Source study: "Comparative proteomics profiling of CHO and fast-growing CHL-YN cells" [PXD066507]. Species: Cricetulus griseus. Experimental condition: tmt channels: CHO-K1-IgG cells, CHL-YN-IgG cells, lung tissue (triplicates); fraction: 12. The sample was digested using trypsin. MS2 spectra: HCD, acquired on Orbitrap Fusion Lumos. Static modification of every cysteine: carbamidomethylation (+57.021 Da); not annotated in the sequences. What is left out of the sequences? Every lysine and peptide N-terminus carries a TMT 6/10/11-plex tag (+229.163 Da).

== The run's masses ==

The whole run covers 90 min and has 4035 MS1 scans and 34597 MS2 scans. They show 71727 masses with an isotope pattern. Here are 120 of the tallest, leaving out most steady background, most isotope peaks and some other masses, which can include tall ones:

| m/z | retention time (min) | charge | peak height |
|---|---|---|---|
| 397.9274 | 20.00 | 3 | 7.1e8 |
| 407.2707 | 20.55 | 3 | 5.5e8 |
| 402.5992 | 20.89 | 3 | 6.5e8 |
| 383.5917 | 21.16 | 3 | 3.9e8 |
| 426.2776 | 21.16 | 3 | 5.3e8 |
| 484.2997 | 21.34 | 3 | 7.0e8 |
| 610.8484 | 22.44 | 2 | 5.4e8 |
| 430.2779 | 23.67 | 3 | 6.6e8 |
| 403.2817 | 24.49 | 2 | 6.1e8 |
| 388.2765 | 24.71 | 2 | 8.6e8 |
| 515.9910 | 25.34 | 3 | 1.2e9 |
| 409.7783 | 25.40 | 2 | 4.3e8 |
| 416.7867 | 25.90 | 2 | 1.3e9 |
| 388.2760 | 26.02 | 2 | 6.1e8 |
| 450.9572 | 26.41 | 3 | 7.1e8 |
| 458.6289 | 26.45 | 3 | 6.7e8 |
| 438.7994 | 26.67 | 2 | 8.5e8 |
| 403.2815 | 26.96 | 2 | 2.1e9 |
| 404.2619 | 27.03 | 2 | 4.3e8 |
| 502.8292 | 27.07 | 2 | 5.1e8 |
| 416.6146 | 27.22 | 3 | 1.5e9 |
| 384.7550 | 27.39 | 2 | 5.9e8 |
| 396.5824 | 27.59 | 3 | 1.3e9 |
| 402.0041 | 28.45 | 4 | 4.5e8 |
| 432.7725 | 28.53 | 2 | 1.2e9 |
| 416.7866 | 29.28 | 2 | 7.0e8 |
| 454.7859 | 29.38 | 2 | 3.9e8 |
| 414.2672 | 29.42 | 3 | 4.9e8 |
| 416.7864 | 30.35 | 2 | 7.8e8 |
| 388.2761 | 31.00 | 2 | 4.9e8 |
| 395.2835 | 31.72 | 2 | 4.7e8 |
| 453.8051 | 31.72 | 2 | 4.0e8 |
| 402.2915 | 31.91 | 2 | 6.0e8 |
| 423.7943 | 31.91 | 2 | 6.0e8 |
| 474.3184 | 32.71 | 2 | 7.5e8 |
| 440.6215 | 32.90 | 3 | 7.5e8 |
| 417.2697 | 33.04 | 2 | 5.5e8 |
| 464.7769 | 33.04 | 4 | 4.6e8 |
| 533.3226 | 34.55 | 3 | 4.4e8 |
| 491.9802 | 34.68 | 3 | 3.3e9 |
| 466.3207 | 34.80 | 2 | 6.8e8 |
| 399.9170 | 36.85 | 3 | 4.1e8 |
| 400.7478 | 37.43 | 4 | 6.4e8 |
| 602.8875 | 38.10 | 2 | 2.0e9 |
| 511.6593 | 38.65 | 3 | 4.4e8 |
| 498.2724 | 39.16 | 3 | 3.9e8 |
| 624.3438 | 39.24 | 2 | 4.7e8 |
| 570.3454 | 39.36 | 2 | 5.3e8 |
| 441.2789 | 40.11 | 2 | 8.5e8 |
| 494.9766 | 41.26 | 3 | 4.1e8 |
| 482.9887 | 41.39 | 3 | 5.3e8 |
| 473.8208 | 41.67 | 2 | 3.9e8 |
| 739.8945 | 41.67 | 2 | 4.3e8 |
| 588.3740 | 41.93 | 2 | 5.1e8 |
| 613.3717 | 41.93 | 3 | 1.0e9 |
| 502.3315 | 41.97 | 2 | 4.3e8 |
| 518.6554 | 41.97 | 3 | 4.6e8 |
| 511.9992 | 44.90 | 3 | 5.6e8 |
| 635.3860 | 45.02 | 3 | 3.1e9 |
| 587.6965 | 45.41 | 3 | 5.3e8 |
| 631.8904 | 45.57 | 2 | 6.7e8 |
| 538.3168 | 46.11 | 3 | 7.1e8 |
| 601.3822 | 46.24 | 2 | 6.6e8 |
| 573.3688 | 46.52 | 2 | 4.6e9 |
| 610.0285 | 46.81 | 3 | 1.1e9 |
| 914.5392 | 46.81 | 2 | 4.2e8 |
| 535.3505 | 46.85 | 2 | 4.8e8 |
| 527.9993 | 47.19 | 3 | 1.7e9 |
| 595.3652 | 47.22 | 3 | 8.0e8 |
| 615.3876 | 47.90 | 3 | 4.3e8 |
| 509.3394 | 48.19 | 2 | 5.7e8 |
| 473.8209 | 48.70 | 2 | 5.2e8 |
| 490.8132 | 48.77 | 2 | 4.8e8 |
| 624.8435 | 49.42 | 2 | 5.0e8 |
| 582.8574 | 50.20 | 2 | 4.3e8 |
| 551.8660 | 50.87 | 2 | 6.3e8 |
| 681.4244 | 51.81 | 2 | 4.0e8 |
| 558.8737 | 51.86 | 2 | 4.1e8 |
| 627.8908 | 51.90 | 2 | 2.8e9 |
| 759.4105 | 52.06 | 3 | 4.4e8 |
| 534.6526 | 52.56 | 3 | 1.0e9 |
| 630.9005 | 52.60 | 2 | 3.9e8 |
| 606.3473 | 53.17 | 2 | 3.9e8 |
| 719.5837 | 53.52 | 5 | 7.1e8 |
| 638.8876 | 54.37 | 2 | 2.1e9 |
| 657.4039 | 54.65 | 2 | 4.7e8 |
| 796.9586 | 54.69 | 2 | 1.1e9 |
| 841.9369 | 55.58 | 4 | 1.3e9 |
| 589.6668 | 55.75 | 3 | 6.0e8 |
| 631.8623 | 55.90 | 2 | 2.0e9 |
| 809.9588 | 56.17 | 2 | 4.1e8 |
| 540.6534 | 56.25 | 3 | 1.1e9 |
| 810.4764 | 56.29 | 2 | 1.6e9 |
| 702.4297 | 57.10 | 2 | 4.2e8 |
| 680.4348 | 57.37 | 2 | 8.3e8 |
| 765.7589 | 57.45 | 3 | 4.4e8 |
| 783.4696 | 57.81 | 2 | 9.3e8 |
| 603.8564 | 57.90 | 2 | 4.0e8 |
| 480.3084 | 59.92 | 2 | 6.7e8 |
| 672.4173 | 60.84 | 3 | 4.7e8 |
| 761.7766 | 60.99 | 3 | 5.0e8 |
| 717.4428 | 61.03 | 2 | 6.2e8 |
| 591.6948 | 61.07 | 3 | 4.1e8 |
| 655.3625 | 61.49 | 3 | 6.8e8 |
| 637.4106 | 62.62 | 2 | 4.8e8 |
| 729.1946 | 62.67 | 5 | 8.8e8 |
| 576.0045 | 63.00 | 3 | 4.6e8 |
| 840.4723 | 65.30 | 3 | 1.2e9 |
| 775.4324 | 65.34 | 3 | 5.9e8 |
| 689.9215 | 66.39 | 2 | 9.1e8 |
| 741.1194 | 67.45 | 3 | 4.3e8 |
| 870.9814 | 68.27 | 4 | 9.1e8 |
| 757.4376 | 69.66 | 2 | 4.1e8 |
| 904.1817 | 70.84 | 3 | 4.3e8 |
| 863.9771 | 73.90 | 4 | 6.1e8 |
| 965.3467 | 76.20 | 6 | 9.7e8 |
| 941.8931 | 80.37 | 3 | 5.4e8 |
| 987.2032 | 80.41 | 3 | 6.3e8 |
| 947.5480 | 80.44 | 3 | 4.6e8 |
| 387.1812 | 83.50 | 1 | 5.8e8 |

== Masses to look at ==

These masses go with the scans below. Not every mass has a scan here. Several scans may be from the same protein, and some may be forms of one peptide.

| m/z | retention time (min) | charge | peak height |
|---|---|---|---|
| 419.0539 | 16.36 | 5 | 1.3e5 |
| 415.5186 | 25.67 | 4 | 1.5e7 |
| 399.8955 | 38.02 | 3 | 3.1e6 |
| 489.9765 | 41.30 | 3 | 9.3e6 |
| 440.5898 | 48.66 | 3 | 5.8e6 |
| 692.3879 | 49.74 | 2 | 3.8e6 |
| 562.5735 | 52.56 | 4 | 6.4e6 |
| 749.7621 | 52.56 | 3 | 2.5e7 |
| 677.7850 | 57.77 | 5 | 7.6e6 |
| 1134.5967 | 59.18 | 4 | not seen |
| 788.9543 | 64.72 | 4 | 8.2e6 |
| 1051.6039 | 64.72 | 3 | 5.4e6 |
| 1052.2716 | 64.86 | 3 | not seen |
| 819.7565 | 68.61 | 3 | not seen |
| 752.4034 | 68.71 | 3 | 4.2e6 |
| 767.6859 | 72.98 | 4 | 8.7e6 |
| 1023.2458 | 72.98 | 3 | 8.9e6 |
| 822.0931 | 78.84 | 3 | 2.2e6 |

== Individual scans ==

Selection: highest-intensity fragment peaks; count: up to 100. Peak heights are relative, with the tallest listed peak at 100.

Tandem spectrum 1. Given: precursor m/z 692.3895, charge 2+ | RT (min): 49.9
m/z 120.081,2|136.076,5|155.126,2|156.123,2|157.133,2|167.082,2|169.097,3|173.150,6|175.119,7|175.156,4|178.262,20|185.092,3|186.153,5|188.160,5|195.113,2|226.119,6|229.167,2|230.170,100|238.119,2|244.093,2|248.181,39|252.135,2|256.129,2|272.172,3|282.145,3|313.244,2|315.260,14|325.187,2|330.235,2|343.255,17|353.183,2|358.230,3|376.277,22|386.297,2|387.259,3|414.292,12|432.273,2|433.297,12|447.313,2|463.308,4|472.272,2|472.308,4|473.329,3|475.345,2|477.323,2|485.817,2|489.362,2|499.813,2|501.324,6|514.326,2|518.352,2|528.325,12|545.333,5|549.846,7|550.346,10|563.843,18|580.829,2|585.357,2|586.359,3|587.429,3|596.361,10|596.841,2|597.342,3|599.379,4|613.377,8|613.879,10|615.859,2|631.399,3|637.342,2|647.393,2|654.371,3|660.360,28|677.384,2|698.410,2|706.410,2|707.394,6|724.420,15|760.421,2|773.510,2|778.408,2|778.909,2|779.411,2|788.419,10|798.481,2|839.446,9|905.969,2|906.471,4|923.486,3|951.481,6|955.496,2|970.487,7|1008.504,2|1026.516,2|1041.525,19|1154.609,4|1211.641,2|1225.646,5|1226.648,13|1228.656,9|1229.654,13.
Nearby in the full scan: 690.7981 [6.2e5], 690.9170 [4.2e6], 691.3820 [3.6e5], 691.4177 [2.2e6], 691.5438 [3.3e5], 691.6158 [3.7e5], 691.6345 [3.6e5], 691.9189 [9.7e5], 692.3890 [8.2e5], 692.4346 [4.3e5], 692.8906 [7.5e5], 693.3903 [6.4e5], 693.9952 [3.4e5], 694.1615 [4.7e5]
Explained peaks: y(1)+ +K (376.277), y(2)+ +G (433.297), y(3)+ +Y (596.361), y(4)+ +Q (724.420), y(5)+ +D (839.446), y(6)+ +M (970.487), y(7)+ +A (1041.525), b(1)+ +I (343.255), b(2)+ +A (414.292), b(3)+ +M (545.333), b(4)+ +D (660.360), b(5)+ +Q (788.419), b(6)+ +Y (951.481), b(7)+ +G (1008.504), y(4)-H2O+ (706.410), y(4)-NH3+ (707.394), a(1)+ (315.260), a(2)+ (386.297), a(5)+ (760.421), a(6)+ (923.486), imm Y (136.076), intact tag (230.170)
First choice: IAMDQYGK (0.99)
From: DnaJ homolog subfamily C member 13 isoform X2 (Dnajc13, A0A9J7K856)

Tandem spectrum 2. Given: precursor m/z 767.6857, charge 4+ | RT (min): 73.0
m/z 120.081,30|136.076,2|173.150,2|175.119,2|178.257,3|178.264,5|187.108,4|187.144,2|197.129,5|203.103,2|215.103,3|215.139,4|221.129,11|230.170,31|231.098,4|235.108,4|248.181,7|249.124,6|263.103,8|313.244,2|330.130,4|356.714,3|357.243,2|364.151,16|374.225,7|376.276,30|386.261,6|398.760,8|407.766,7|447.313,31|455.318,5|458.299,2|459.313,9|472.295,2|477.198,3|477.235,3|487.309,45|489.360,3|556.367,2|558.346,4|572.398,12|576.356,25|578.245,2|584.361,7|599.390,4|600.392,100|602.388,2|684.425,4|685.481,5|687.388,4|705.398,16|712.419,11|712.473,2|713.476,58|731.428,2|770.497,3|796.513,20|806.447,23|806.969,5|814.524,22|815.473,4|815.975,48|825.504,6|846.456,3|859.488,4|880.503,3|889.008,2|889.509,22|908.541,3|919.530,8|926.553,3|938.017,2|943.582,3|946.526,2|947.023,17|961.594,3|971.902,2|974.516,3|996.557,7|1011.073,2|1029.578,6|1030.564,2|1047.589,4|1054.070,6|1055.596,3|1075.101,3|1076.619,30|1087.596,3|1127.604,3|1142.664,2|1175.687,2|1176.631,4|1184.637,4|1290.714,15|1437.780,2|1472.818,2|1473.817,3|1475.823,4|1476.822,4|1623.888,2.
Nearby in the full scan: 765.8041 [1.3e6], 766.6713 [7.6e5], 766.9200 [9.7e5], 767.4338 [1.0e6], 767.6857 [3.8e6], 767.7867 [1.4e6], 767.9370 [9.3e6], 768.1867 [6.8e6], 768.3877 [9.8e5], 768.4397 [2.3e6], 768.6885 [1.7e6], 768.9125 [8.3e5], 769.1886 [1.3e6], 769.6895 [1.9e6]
Explained peaks: y(1)+ +K (376.276), y(2)+ +A (447.313), y(3)+ +E (576.356), y(4)+ +E (705.398), y(5)+ +T (806.447), y(6)+ +L (919.530), y(7)+ +Q (1047.589), y(8)+ +E (1176.631), y(10)++ +PK (815.975), y(11)++ +F (889.509), y(12)++ +D (947.023), y(13)++ +V (996.557), y(14)++ +D (1054.070), y(15)++ +F (1127.604), b(2)+ +GS (374.225), b(3)+ +L (487.309), b(4)+ +I (600.392), b(5)+ +I (713.476), b(6)+ +T (814.524), b(7)+ +F (961.594), b(8)+ +D (1076.619), b(9)+ +V (1175.687), b(10)+ +D (1290.714), b(11)+ +F (1437.780), b(14)++ +PKE (1011.073), b(15)++ +Q (1075.101), y(3)-H2O+ (558.346), y(4)-H2O+ (687.388), y(7)-H2O+ (1029.578), y(7)-NH3+ (1030.564), y(10)-H2O++ (806.969), y(11)-H2O++ (880.503), y(12)-H2O++ (938.017), b(6)-H2O+ (796.513), b(7)-H2O+ (943.582), a(3)+ (459.313), a(4)+ (572.398), a(5)+ (685.481), int DV-CO (187.108), int IT-CO (187.144), int IT-H2O (197.129), int TE-CO (203.103), int DV (215.103), int IT (215.139), int TF-CO (221.129), int TE (231.098), int FD-CO (235.108), int TF (249.124), int FD (263.103), int DVD (330.130), int TFD (364.151), int PK (455.318), int FDVD (477.198), int ITFD (477.235), int PKE (584.361), int FPK (602.388), int PKEQ (712.419), int FPKE (731.428), int PKEQL (825.504), int PKEQLT (926.553), imm F (120.081), intact tag (230.170)
First choice: GSLIITFDVDFPKEQLTEEAK (0.99)
From: DnaJ homolog subfamily B member 11 (I79_016100, G3HYG7)

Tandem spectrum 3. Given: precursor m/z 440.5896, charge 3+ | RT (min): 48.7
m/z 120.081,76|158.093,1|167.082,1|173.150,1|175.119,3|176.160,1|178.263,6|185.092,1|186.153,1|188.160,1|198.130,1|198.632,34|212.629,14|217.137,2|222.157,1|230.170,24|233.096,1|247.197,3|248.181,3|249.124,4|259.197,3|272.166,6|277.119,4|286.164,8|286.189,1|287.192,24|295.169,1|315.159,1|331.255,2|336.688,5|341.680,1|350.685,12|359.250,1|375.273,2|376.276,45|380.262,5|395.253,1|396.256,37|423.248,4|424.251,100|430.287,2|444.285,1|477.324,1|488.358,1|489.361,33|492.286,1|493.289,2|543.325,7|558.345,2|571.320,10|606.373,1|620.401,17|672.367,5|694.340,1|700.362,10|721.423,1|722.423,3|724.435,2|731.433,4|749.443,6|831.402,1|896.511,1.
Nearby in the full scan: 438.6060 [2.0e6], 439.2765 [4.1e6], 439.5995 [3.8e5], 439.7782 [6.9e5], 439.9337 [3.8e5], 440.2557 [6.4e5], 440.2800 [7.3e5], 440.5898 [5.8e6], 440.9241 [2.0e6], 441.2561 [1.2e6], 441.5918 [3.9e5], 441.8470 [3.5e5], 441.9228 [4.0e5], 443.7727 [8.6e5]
Explained peaks: y(1)+ +K (376.276), y(2)+ +L (489.361), y(3)+ +M (620.401), y(4)+ +E (749.443), y(5)+ +F (896.511), b(1)+ +G (287.192), b(2)+ +H (424.251), b(2)++ (212.629), b(3)+ +F (571.320), b(3)++ (286.164), b(4)+ +E (700.362), b(4)++ (350.685), b(5)+ +M (831.402), y(1)-NH3+ (359.250), y(4)-H2O+ (731.433), b(4)-H2O++ (341.680), a(1)+ (259.197), a(2)+ (396.256), a(3)+ (543.325), a(4)+ (672.367), int FE-CO (249.124), int FE (277.119), imm F (120.081), intact tag (230.170)
First choice: GHFEMLK (0.99)
From: MKI67 FHA domain-interacting nucleolar phosphoprotein (Nifk, G3H134)

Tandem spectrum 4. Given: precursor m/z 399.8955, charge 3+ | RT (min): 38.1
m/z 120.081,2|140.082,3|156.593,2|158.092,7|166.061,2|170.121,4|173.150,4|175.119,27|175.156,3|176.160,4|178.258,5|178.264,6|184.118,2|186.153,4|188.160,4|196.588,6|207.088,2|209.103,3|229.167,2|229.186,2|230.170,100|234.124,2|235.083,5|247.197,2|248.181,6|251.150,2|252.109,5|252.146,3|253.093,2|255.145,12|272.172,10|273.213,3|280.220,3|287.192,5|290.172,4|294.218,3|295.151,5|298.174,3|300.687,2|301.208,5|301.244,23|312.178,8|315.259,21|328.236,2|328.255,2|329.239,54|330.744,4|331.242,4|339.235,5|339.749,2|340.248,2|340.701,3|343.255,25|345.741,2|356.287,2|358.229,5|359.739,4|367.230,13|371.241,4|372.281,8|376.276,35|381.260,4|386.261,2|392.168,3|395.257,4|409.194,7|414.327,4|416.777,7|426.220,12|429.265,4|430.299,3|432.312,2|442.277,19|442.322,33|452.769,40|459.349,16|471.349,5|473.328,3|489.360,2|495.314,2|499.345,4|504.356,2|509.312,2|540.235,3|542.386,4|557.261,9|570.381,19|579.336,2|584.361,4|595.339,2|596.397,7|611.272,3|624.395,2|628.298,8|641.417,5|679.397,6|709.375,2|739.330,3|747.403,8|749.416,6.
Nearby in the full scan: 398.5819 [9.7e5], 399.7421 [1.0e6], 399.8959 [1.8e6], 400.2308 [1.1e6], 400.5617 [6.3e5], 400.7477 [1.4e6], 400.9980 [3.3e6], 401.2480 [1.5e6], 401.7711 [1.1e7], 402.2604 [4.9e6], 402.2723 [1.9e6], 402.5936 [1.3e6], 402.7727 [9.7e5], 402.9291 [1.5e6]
Explained peaks: y(1)+ +R (175.119), y(2)+ +H (312.178), y(2)++ (156.593), y(3)+ +N (426.220), y(4)+ +M (557.261), y(5)+ +A (628.298), b(1)+ +V (329.239), b(2)+ +L (442.322), b(3)+ +Q (570.381), b(4)+ +A (641.417), y(1)-NH3+ (158.092), y(2)-NH3+ (295.151), y(3)-NH3+ (409.194), y(4)-NH3+ (540.235), y(5)-NH3+ (611.272), y(6)-NH3+ (739.330), b(4)-NH3+ (624.395), a(1)+ (301.244), a(2)+ (414.327), a(3)+ (542.386), intact tag (230.170)
First choice: VLQAMNHR (0.99)
From: DnaJ homolog subfamily C member 13 isoform X2 (Dnajc13, A0A9J7K856)

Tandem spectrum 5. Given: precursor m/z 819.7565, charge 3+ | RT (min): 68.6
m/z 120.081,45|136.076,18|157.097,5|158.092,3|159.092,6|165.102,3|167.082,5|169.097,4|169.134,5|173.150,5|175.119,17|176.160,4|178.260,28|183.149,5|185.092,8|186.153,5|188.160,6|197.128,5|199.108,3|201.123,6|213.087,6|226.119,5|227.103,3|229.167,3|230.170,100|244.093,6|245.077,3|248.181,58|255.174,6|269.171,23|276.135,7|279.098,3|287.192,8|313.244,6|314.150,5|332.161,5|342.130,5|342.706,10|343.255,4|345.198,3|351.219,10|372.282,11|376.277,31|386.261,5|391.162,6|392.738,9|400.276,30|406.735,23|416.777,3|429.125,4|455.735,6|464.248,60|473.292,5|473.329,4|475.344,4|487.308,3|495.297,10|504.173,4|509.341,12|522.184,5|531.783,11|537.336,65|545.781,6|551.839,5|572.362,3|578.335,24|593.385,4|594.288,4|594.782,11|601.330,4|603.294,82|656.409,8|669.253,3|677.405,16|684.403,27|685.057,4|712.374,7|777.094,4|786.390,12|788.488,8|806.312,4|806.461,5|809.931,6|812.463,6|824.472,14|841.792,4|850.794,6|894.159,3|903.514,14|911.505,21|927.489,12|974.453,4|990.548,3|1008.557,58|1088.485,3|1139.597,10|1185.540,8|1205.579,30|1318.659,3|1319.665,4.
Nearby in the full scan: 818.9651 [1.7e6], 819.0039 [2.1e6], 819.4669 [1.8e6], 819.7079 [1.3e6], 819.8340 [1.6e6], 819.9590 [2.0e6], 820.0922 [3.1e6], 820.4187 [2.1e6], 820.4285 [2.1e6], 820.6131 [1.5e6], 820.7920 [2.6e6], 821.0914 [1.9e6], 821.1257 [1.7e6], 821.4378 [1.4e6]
Explained peaks: y(3)+ +KDS (578.335), y(4)+ +V (677.405), y(5)+ +F (824.472), y(6)+ +S (911.505), y(7)+ +P (1008.557), y(8)+ +M (1139.597), b(1)+ +G (287.192), b(2)+ +I (400.276), b(3)+ +H (537.336), b(3)++ (269.171), b(4)+ +F (684.403), b(4)++ (342.706), b(5)+ +Q (812.463), b(5)++ (406.735), b(6)+ +D (927.489), b(6)++ (464.248), b(7)++ +Y (545.781), b(8)+ +D (1205.579), b(8)++ (603.294), b(9)+ +I (1318.659), y(5)-H2O+ (806.461), y(7)-H2O+ (990.548), b(6)-NH3++ (455.735), b(8)-H2O++ (594.288), b(8)-NH3++ (594.782), a(2)+ (372.282), a(3)+ (509.341), a(4)+ (656.409), int PS-CO (157.097), int PS-H2O (167.082), int PS (185.092), int QD (244.093), int FQ (276.135), int DY (279.098), int PSF-H2O (314.150), int PSF (332.161), int FQD (391.162), int KD (473.292), int QDYD (522.184), int VKD (572.362), int PSFVK (788.488), int PSFVKD (903.514), imm F (120.081), imm Y (136.076), intact tag (230.170), b(9)+ 13C (1319.665)
First choice: GIHFQDYDIMPSFVKDS (0.99)
From: 15-hydroxyprostaglandin dehydrogenase [NAD(+)] (Hpgd, A0A061IQZ6)

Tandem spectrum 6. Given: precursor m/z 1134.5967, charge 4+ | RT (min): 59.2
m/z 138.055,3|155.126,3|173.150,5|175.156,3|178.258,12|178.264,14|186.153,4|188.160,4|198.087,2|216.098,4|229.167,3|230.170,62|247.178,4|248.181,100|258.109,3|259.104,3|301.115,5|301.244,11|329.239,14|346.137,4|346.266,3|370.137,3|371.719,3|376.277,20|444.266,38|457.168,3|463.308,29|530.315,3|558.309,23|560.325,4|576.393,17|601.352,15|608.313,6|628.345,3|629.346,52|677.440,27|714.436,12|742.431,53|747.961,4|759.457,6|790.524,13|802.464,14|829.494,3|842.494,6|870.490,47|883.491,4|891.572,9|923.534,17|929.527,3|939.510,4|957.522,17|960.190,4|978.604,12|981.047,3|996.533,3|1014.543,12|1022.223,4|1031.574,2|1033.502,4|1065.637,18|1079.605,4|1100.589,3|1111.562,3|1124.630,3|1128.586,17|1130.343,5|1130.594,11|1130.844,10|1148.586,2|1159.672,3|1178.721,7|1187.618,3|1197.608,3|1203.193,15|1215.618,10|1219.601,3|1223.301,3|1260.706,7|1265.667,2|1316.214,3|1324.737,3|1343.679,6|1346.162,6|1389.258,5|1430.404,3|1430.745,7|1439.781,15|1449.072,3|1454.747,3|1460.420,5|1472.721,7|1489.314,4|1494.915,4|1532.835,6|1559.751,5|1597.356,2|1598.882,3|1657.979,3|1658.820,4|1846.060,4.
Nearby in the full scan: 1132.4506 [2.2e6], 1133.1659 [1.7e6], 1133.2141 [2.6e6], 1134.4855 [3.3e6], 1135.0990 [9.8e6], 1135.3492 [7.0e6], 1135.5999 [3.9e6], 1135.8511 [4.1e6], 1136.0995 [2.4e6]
Explained peaks: none
First choice: unassigned

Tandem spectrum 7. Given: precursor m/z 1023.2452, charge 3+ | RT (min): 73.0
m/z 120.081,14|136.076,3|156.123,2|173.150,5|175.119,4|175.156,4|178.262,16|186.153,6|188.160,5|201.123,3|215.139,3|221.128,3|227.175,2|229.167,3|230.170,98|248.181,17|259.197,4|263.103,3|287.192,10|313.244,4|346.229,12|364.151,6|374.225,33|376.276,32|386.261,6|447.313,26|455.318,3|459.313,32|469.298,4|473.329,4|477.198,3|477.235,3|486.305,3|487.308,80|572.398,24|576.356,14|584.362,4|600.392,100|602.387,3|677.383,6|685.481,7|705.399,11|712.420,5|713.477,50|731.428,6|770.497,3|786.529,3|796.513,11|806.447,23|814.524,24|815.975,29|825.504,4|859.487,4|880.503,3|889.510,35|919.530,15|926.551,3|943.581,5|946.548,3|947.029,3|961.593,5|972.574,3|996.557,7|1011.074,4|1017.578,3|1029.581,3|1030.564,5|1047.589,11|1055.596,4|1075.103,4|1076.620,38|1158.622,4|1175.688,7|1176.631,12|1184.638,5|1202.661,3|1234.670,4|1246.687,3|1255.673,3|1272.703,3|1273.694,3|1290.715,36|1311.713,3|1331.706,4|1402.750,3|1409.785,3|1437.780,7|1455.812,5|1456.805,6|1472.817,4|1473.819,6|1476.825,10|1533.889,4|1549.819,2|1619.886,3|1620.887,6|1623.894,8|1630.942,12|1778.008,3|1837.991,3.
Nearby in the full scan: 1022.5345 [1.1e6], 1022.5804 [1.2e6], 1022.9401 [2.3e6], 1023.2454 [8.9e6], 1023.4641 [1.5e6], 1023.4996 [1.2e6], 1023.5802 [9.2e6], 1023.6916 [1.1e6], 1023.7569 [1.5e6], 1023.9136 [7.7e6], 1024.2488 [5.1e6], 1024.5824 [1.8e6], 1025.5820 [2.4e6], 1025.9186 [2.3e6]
The same neutral mass as scan 2, in a different charge state and at about the same time. Shared peaks include scan 2's y(5)+, y(6)+, y(7)+, y(8)+, y(10)++, y(11)++, y(12)++ and y(13)++.
Explained peaks: y(1)+ +K (376.276), y(2)+ +A (447.313), y(3)+ +E (576.356), y(4)+ +E (705.399), y(5)+ +T (806.447), y(6)+ +L (919.530), y(7)+ +Q (1047.589), y(8)+ +E (1176.631), y(9)+ +K (1533.889), y(10)+ +P (1630.942), y(10)++ (815.975), y(11)+ +F (1778.008), y(11)++ (889.510), y(12)++ +D (947.029), y(13)++ +V (996.557), y(17)++ (1234.670), b(1)+ +G (287.192), b(2)+ +S (374.225), b(3)+ +L (487.308), b(4)+ +I (600.392), b(5)+ +I (713.477), b(6)+ +T (814.524), b(7)+ +F (961.593), b(8)+ +D (1076.620), b(9)+ +V (1175.688), b(10)+ +D (1290.715), b(11)+ +F (1437.780), b(13)++ +PK (946.548), b(14)++ +E (1011.074), b(15)++ +Q (1075.103), b(18)++ +LTE (1246.687), y(7)-H2O+ (1029.581), y(7)-NH3+ (1030.564), y(8)-H2O+ (1158.622), y(11)-H2O++ (880.503), b(3)-H2O+ (469.298), b(6)-H2O+ (796.513), b(7)-H2O+ (943.581), b(10)-H2O+ (1272.703), a(1)+ (259.197), a(2)+ (346.229), a(3)+ (459.313), a(4)+ (572.398), a(5)+ (685.481), a(6)+ (786.529), a(11)+ (1409.785), parent-NH3+++ (1017.578), int SL (201.123), int IT (215.139), int LI (227.175), int FD (263.103), int TFD (364.151), int PK (455.318), int FDVD (477.198), int ITFD (477.235), int PKE (584.362), int FPK (602.387), int PKEQ (712.420), int FPKE (731.428), int PKEQL (825.504), int PKEQLT (926.551), imm F (120.081), intact tag (230.170)
First choice: GSLIITFDVDFPKEQLTEEAK (0.99)
From: DnaJ homolog subfamily B member 11 (I79_016100, G3HYG7)

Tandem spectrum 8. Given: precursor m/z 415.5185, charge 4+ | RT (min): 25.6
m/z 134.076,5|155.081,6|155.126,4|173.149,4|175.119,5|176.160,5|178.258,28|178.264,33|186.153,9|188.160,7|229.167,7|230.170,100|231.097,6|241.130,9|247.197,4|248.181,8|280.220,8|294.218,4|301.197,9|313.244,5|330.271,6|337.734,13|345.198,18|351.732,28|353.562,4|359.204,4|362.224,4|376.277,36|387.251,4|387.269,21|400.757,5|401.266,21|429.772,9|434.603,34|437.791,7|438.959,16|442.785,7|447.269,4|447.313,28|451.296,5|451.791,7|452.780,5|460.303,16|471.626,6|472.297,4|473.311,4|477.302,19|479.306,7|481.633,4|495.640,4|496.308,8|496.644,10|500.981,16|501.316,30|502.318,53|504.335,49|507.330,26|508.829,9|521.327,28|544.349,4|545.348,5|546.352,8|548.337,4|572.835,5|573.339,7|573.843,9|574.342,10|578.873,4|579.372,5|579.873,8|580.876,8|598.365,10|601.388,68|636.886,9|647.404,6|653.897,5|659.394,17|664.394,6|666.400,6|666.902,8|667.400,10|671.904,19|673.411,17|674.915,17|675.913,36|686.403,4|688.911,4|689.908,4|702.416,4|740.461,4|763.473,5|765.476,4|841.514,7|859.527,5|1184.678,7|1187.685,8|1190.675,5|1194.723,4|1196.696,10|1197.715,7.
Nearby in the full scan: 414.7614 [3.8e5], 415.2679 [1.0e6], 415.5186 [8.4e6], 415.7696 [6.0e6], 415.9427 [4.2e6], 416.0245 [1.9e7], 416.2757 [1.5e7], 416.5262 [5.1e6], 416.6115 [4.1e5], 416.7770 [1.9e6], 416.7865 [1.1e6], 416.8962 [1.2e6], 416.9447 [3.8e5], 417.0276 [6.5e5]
Explained peaks: y(1)+ +K (376.277), y(2)+ +A (447.313), y(3)+ +G (504.335), y(4)+ +P (601.388), y(4)++ (301.197), y(6)++ +TR (429.772), y(7)++ +V (479.306), y(8)+++ +K (438.959), b(1)+ +D (345.198), b(2)++ +K (351.732), b(3)++ +V (401.266), b(4)++ +T (451.791), b(5)+++ +R (353.562), y(5)-NH3+ (740.461), y(6)-NH3+ (841.514), b(4)-H2O++ (442.785), b(5)-NH3++ (521.327), b(7)-NH3++ (598.365), intact tag (230.170)
First choice: DKVTRPGAK (0.99)
From: DnaJ homolog subfamily B member 11 (I79_016100, G3HYG7)

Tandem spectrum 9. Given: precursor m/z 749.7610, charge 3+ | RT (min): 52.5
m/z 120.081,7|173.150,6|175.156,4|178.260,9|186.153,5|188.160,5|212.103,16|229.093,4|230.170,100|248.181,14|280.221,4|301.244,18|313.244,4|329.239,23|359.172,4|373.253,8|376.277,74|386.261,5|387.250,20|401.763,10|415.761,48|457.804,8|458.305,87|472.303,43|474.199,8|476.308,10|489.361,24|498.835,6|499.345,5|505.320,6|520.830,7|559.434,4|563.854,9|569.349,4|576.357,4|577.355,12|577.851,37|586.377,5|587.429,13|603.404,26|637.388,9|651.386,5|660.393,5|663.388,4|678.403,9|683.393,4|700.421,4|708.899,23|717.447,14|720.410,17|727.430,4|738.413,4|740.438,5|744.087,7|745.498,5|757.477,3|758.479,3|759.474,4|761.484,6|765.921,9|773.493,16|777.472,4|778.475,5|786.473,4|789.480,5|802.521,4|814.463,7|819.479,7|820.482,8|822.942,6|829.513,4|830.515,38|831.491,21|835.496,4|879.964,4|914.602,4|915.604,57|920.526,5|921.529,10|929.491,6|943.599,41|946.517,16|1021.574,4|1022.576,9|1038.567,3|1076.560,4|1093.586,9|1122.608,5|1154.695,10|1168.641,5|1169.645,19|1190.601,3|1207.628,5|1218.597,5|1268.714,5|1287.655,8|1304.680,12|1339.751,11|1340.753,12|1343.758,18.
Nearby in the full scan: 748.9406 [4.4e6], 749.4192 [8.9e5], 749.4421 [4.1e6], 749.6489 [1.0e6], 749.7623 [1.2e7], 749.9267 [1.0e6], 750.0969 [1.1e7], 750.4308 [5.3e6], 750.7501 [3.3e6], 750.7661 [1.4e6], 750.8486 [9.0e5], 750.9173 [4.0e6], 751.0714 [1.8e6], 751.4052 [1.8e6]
Explained peaks: y(1)+ +K (376.277), y(2)+ +I (489.361), y(3)+ +N (603.404), y(4)+ +N (717.447), y(5)+ +N (831.491), y(6)+ +D (946.517), y(7)+ +F (1093.586), y(8)+ +N (1207.628), y(9)+ +P (1304.680), b(1)+ +K (587.429), b(3)+ +GE (773.493), b(3)++ (387.250), b(4)+ +G (830.515), b(4)++ (415.761), b(5)+ +L (943.599), b(5)++ (472.303), b(6)++ +P (520.830), b(7)+ +N (1154.695), b(7)++ (577.851), b(8)++ +F (651.386), b(9)++ +D (708.899), b(10)++ +N (765.921), b(11)++ +N (822.942), b(12)++ +N (879.964), y(3)-NH3+ (586.377), y(4)-NH3+ (700.421), y(5)-NH3+ (814.463), y(6)-NH3+ (929.491), y(7)-NH3+ (1076.560), y(8)-NH3+ (1190.601), y(9)-NH3+ (1287.655), a(1)+ (559.434), a(3)+ (745.498), a(4)+ (802.521), a(5)+ (915.604), parent-NH3+++ (744.087), int PN (212.103), int NN (229.093), int PNF (359.172), int PNFD (474.199), imm F (120.081), intact tag (230.170)
First choice: KGEGLPNFDNNNIK (0.99)
From: DnaJ homolog subfamily B member 11 (I79_016100, G3HYG7)
Likely also present: VFTTVGSAEK (2+), giving b(2)+ (476.308), y(2)+ (505.320), y(3)+ (576.357), b(3)+ (577.355), y(4)+ (663.388), b(4)+ (678.403), y(5)+ (720.410), b(5)+ (777.472), y(6)+ (819.479), y(7)+ (920.526), b(7)+ (921.529), y(8)+ (1021.574), y(9)+ (1168.641)

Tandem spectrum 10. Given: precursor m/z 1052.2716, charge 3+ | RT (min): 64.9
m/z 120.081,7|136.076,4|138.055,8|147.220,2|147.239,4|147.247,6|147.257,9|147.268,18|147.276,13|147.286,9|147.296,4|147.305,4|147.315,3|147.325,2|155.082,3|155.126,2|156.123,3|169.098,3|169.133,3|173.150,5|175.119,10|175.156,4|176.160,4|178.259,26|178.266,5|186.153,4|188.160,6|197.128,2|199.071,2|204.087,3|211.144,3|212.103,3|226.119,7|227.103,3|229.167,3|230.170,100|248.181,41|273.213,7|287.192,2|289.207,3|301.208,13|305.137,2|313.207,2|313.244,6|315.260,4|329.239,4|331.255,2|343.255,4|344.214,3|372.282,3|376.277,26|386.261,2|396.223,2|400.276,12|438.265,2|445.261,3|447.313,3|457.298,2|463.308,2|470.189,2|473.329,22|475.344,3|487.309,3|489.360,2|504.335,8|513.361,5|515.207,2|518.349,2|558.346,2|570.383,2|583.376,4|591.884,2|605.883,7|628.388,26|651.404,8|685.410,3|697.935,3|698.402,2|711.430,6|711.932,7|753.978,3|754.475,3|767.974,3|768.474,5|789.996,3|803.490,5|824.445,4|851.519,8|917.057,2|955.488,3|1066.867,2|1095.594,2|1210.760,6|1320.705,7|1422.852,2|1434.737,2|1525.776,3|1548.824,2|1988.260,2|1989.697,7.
Explained peaks: y(1)+ +K (376.277), y(2)+ +Q (504.335), y(3)+ +F (651.404), y(5)+ +SL (851.519), y(7)+ +ED (1095.594), y(9)+ +PQ (1320.705), y(10)+ +N (1434.737), b(1)+ +A (301.208), b(2)+ +V (400.276), b(3)+ +L (513.361), b(4)+ +D (628.388), b(5)+ +G (685.410), b(8)+ +PAK (1210.760), b(8)++ (605.883), b(10)++ +PN (711.430), b(11)++ +L (767.974), b(12)++ +A (803.490), b(14)++ +LN (917.057), y(2)-NH3+ (487.309), a(1)+ (273.213), a(2)+ (372.282), int GPA (226.119), int PNLA (396.223), int PQED (470.189), int GPAK (583.376), imm F (120.081), intact tag (230.170), b(10)++ 13C (711.932), b(11)++ 13C (768.474)
First choice: AVLDGPAKPNLALNPQEDSLFQK with an M+2 precursor (0.99)
From: MKI67 FHA domain-interacting nucleolar phosphoprotein (Nifk, G3H134)

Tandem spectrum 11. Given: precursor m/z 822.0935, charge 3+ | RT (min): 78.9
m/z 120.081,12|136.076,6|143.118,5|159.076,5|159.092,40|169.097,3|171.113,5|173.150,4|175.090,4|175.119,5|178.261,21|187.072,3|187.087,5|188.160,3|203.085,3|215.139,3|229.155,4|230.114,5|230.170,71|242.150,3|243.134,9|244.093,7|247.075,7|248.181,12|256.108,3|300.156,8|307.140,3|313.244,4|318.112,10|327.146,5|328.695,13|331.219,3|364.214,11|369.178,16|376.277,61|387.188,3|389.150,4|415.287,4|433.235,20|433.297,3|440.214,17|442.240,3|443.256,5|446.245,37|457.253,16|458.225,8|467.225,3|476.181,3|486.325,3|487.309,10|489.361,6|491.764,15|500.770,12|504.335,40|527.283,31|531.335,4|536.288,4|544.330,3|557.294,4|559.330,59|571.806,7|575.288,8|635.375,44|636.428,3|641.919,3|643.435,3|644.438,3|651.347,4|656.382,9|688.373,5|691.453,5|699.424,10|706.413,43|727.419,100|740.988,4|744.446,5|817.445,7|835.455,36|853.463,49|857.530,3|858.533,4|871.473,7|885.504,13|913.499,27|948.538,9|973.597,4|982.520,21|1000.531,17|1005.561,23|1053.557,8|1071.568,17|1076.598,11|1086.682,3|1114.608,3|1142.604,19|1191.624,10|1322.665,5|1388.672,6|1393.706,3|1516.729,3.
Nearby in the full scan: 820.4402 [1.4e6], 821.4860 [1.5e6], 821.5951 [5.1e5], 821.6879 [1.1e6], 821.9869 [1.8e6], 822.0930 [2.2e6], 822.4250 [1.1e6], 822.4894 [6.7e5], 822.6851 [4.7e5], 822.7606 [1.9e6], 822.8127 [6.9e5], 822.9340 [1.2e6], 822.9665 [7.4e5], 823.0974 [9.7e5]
Explained peaks: y(1)+ +K (376.277), y(2)+ +Q (504.335), y(3)+ +M (635.375), y(4)+ +A (706.413), y(5)+ +E (835.455), y(6)+ +L (948.538), y(7)+ +G (1005.561), y(8)+ +A (1076.598), y(9)+ +D (1191.624), y(10)+ +M (1322.665), y(11)+ +A (1393.706), b(1)+ +T (331.219), b(2)+ +D (446.245), b(3)+ +L (559.330), b(4)+ +P (656.382), b(5)+ +A (727.419), b(6)+ +W (913.499), b(7)+ +S (1000.531), b(8)+ +A (1071.568), b(9)+ +A (1142.604), b(11)+ +MD (1388.672), b(13)+ +AG (1516.729), y(2)-H2O+ (486.325), y(2)-NH3+ (487.309), y(5)-H2O+ (817.445), b(7)-H2O+ (982.520), b(8)-H2O+ (1053.557), a(3)+ (531.335), a(5)+ (699.424), a(6)+ (885.504), a(9)+ (1114.608), int GL-CO (143.118), int SA (159.076), int PA (169.097), int GL (171.113), int AM-CO (175.090), int DA (187.072), int AM (203.085), int LE-CO (215.139), int SAA (230.114), int AGL (242.150), int LE (243.134), int DAG (244.093), int MD (247.075), int GLE (300.156), int AMD (318.112), int AAMD (389.150), imm W (159.092), intact tag (230.170)
First choice: TDLPAWSAAMDAGLEAMQK (0.99)
From: Triokinase/FMN cyclase (Tkfc, G3II70)

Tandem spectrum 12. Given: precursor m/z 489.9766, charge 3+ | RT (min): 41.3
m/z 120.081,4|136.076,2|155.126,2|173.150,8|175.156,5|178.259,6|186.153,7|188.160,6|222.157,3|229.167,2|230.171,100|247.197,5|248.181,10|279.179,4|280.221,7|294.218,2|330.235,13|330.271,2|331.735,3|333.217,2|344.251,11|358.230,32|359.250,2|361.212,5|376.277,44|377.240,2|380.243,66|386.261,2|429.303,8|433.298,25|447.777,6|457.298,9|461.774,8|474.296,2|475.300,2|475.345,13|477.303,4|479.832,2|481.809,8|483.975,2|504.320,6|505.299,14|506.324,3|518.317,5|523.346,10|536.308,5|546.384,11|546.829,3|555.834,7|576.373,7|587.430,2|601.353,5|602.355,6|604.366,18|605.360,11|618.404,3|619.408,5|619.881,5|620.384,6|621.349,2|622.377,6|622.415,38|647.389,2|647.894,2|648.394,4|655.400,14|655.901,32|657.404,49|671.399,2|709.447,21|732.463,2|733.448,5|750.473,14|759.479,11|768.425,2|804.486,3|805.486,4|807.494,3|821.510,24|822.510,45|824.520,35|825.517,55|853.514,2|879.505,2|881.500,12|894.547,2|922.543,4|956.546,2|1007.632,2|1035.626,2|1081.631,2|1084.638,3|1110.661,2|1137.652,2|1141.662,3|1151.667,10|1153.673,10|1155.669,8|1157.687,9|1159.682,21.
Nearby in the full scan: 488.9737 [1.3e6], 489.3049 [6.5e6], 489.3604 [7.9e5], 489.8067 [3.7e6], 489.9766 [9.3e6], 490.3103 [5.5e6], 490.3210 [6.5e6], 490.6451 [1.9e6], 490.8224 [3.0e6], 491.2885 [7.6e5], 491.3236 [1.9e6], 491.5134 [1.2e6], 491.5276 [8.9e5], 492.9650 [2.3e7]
Explained peaks: y(1)+ +K (376.277), y(2)+ +G (433.298), y(3)+ +L (546.384), y(4)+ +Y (709.447), y(6)+ +GD (881.500), b(1)+ +K (587.430), b(1)++ (294.218), b(3)+ +GD (759.479), b(3)++ (380.243), b(4)+ +Y (922.543), b(4)++ (461.774), b(5)+ +L (1035.626), b(5)++ (518.317), b(6)++ +G (546.829), y(1)-NH3+ (359.250), a(4)+ (894.547), a(5)+ (1007.632), parent-H2O+++ (483.975), imm Y (136.076), intact tag (230.171)
First choice: KGDYLGK (0.98)
From: CTP synthase 1 (CTPS1, P50547)

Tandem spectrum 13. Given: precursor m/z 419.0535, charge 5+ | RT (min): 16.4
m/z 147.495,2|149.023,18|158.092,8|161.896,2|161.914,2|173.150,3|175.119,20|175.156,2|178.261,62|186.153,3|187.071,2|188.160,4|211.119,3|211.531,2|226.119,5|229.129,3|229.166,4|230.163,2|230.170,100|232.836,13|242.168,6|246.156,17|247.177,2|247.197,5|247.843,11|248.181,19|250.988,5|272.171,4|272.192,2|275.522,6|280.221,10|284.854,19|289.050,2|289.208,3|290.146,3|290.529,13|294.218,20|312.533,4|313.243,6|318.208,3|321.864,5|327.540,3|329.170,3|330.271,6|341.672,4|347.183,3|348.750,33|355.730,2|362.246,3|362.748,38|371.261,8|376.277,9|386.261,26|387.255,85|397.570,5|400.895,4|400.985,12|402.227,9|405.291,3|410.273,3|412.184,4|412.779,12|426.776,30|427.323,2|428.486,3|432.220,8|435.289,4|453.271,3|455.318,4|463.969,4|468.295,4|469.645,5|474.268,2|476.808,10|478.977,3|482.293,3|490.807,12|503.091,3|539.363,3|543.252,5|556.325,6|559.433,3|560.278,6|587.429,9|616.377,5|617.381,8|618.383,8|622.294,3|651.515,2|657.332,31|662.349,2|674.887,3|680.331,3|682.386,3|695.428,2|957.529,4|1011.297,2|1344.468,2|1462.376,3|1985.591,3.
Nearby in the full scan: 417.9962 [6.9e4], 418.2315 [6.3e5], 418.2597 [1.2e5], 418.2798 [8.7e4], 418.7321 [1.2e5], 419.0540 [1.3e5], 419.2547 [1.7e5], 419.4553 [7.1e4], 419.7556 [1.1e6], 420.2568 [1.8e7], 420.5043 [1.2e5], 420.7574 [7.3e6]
Explained peaks: y(1)+ +R (175.119), y(2)+ +A (246.156), y(4)+ +GE (432.220), y(5)+ +Q (560.278), y(6)+ +P (657.332), y(6)++ (329.170), y(8)++ +PK (556.325), b(1)+ +K (587.429), b(1)++ (294.218), b(2)++ +H (362.748), b(2)+++ (242.168), b(3)++ +Q (426.776), b(3)+++ (284.854), b(4)++ +Q (490.807), b(4)+++ (327.540), b(6)+++ +PK (478.977), y(1)-NH3+ (158.092), y(2)-NH3+ (229.129), y(5)-NH3+ (543.252), b(4)-NH3++ (482.293), a(1)+ (559.433), int PQGE (412.184), intact tag (230.170)
First choice: KHQQPKPQGEAR (0.99)
From: Lysyl oxidase homolog (I79_019597, G3I7U8)

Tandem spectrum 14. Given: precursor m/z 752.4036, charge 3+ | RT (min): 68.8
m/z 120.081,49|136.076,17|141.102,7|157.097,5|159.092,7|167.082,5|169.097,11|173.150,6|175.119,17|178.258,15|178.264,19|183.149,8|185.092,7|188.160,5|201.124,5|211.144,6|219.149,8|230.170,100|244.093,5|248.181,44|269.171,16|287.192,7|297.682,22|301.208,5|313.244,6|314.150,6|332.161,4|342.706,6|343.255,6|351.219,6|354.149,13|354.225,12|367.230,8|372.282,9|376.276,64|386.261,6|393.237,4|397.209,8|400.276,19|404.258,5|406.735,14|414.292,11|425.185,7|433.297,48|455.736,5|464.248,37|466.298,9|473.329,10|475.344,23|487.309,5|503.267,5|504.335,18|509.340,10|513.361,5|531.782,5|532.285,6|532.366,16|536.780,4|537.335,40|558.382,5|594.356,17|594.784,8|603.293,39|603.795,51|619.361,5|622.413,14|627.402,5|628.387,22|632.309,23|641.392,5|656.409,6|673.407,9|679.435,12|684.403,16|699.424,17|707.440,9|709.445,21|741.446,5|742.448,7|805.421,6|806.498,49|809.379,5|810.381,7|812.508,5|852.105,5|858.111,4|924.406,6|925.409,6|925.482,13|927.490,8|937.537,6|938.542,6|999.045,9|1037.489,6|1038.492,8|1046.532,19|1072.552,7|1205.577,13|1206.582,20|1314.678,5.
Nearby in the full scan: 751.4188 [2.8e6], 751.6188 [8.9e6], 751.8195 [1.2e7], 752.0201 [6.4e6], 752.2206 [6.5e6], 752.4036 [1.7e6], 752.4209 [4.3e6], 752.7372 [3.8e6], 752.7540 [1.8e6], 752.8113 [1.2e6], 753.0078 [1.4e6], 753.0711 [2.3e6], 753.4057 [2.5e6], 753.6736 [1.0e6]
Compared with scan 5, the neutral mass is about 202.06 Da lighter. Shared peaks include that scan's b(3)++, b(4)+, b(4)++, b(5)++, b(6)+, b(6)++, b(8)+ and b(8)++. Shifted by that mass: scan 5's y(3)+ to 376.276 (y(1)+ here), y(4)+ to 475.344 (y(2)+ here), y(5)+ to 622.413 (y(3)+ here), y(6)+ to 709.445 (y(4)+ here), y(7)+ to 806.498 (y(5)+ here).
Explained peaks: y(1)+ +K (376.276), y(2)+ +V (475.344), y(3)+ +F (622.413), y(4)+ +S (709.445), y(5)+ +P (806.498), y(6)+ +M (937.537), b(1)+ +G (287.192), b(2)+ +I (400.276), b(3)+ +H (537.335), b(3)++ (269.171), b(4)+ +F (684.403), b(4)++ (342.706), b(5)++ +Q (406.735), b(6)+ +D (927.490), b(6)++ (464.248), b(8)+ +YD (1205.577), b(8)++ (603.293), b(6)-NH3++ (455.736), b(7)-H2O+ (1072.552), b(7)-H2O++ (536.780), b(8)-NH3++ (594.784), a(2)+ (372.282), a(3)+ (509.340), a(4)+ (656.409), int PSF-H2O (314.150), int PSF (332.161), imm F (120.081), imm Y (136.076), intact tag (230.170), b(8)++ 13C (603.795), y(6)+ 13C (938.542)
First choice: GIHFQDYDIMPSFVK (0.99)
From: 15-hydroxyprostaglandin dehydrogenase [NAD(+)] (Hpgd, A0A061IQZ6)

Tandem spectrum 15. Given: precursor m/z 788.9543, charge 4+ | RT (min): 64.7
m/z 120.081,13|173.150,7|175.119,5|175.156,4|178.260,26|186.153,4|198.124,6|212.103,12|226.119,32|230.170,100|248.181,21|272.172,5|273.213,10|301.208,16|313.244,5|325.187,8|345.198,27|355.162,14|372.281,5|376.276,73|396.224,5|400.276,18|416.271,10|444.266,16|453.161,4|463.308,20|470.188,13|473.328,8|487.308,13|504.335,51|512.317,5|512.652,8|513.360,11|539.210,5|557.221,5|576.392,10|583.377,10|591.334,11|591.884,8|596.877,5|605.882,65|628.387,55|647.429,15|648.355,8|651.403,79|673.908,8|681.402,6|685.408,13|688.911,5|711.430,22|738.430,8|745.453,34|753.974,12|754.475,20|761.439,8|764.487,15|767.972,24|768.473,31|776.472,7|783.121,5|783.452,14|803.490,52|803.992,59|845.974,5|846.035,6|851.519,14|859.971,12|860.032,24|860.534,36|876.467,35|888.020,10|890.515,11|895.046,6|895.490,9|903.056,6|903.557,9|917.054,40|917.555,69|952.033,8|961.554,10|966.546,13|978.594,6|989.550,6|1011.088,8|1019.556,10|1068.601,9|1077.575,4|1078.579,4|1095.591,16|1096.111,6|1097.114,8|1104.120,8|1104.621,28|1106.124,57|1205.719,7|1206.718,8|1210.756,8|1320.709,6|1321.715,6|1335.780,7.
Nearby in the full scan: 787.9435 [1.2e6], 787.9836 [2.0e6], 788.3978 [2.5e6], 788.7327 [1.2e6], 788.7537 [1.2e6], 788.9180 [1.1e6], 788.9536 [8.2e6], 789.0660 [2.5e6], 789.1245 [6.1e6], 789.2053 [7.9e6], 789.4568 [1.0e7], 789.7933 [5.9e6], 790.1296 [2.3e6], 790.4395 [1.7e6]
Explained peaks: y(1)+ +K (376.276), y(2)+ +Q (504.335), y(3)+ +F (651.403), y(4)+ +L (764.487), y(5)+ +S (851.519), y(6)+ +D (966.546), y(7)+ +E (1095.591), y(9)+ +PQ (1320.709), b(1)+ +A (301.208), b(2)+ +V (400.276), b(3)+ +L (513.360), b(4)+ +D (628.387), b(5)+ +G (685.408), b(8)+ +PAK (1210.756), b(8)++ (605.882), b(10)++ +PN (711.430), b(11)++ +L (767.972), b(12)++ +A (803.490), b(13)++ +L (860.032), b(14)++ +N (917.054), y(2)-NH3+ (487.308), y(7)-H2O+ (1077.575), b(8)-H2O++ (596.877), a(1)+ (273.213), a(2)+ (372.281), int GPA (226.119), int PNL (325.187), int PQE (355.162), int PNLA (396.224), int PQED (470.188), int PQEDS (557.221), int GPAK (583.377), imm F (120.081), intact tag (230.170), b(11)++ 13C (768.473), b(12)++ 13C (803.992), b(13)++ 13C (860.534), b(14)++ 13C (917.555), y(7)-H2O+ 13C (1078.579), y(9)+ 13C (1321.715)
First choice: AVLDGPAKPNLALNPQEDSLFQK (0.99)
From: MKI67 FHA domain-interacting nucleolar phosphoprotein (Nifk, G3H134)
Likely also present: DVFGLDLKENEALSK (3+), giving b(2)+ (444.266), y(2)+ (463.308), y(3)+ (576.392), b(3)+ (591.334), y(4)+ (647.429), b(4)+ (648.355), b(5)+ (761.439), y(5)+ (776.472), b(6)+ (876.467), y(6)+ (890.515), b(7)+ (989.550), y(7)+ (1019.556)

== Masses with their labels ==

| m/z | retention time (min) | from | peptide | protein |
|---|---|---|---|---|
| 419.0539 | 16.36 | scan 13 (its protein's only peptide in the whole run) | KHQQPKPQGEAR | Lysyl oxidase homolog (G3I7U8) (rests on one peptide) |
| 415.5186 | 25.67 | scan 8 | DKVTRPGAK | DnaJ homolog subfamily B member 11 (G3HYG7) |
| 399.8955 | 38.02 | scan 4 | VLQAMNHR | Dnajc13 |
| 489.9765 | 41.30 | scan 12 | KGDYLGK | CTPS1 |
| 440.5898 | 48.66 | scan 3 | GHFEMLK | Nifk |
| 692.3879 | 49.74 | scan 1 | IAMDQYGK | Dnajc13 |
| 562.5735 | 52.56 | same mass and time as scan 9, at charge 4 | KGEGLPNFDNNNIK | DnaJ homolog subfamily B member 11 (G3HYG7) |
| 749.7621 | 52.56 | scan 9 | KGEGLPNFDNNNIK | DnaJ homolog subfamily B member 11 (G3HYG7) |
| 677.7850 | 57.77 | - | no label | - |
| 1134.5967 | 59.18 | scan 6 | no label | - |
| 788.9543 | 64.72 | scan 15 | AVLDGPAKPNLALNPQEDSLFQK | Nifk |
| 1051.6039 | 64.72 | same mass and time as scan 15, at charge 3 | AVLDGPAKPNLALNPQEDSLFQK | Nifk |
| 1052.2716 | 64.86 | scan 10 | AVLDGPAKPNLALNPQEDSLFQK with an M+2 precursor | Nifk |
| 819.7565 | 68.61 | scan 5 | GIHFQDYDIMPSFVKDS | Hpgd |
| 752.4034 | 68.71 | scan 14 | GIHFQDYDIMPSFVK | Hpgd |
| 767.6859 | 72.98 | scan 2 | GSLIITFDVDFPKEQLTEEAK | DnaJ homolog subfamily B member 11 (G3HYG7) |
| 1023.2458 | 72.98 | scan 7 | GSLIITFDVDFPKEQLTEEAK | DnaJ homolog subfamily B member 11 (G3HYG7) |
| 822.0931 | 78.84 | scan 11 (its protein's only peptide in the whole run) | TDLPAWSAAMDAGLEAMQK | Tkfc (rests on one peptide) |

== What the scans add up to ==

- Scans 1 and 4: 2 peptides of DnaJ homolog subfamily C member 13 isoform X2 (Dnajc13, A0A9J7K856). These scans cover residues 704-711 and 2072-2079 of its 2261 residues.
- Scans 2, 7, 8 and 9: 3 peptides of DnaJ homolog subfamily B member 11 (I79_016100, G3HYG7). These scans cover residues 291-299 and 303-337 of its 359 residues.
- Scans 3, 10 and 15: 2 peptides of MKI67 FHA domain-interacting nucleolar phosphoprotein (Nifk, G3H134). These scans cover residues 2-24 and 154-160 of its 321 residues.
- Scans 5 and 14: 2 peptides of 15-hydroxyprostaglandin dehydrogenase [NAD(+)] (Hpgd, A0A061IQZ6). These scans cover residues 250-266 of its 266 residues.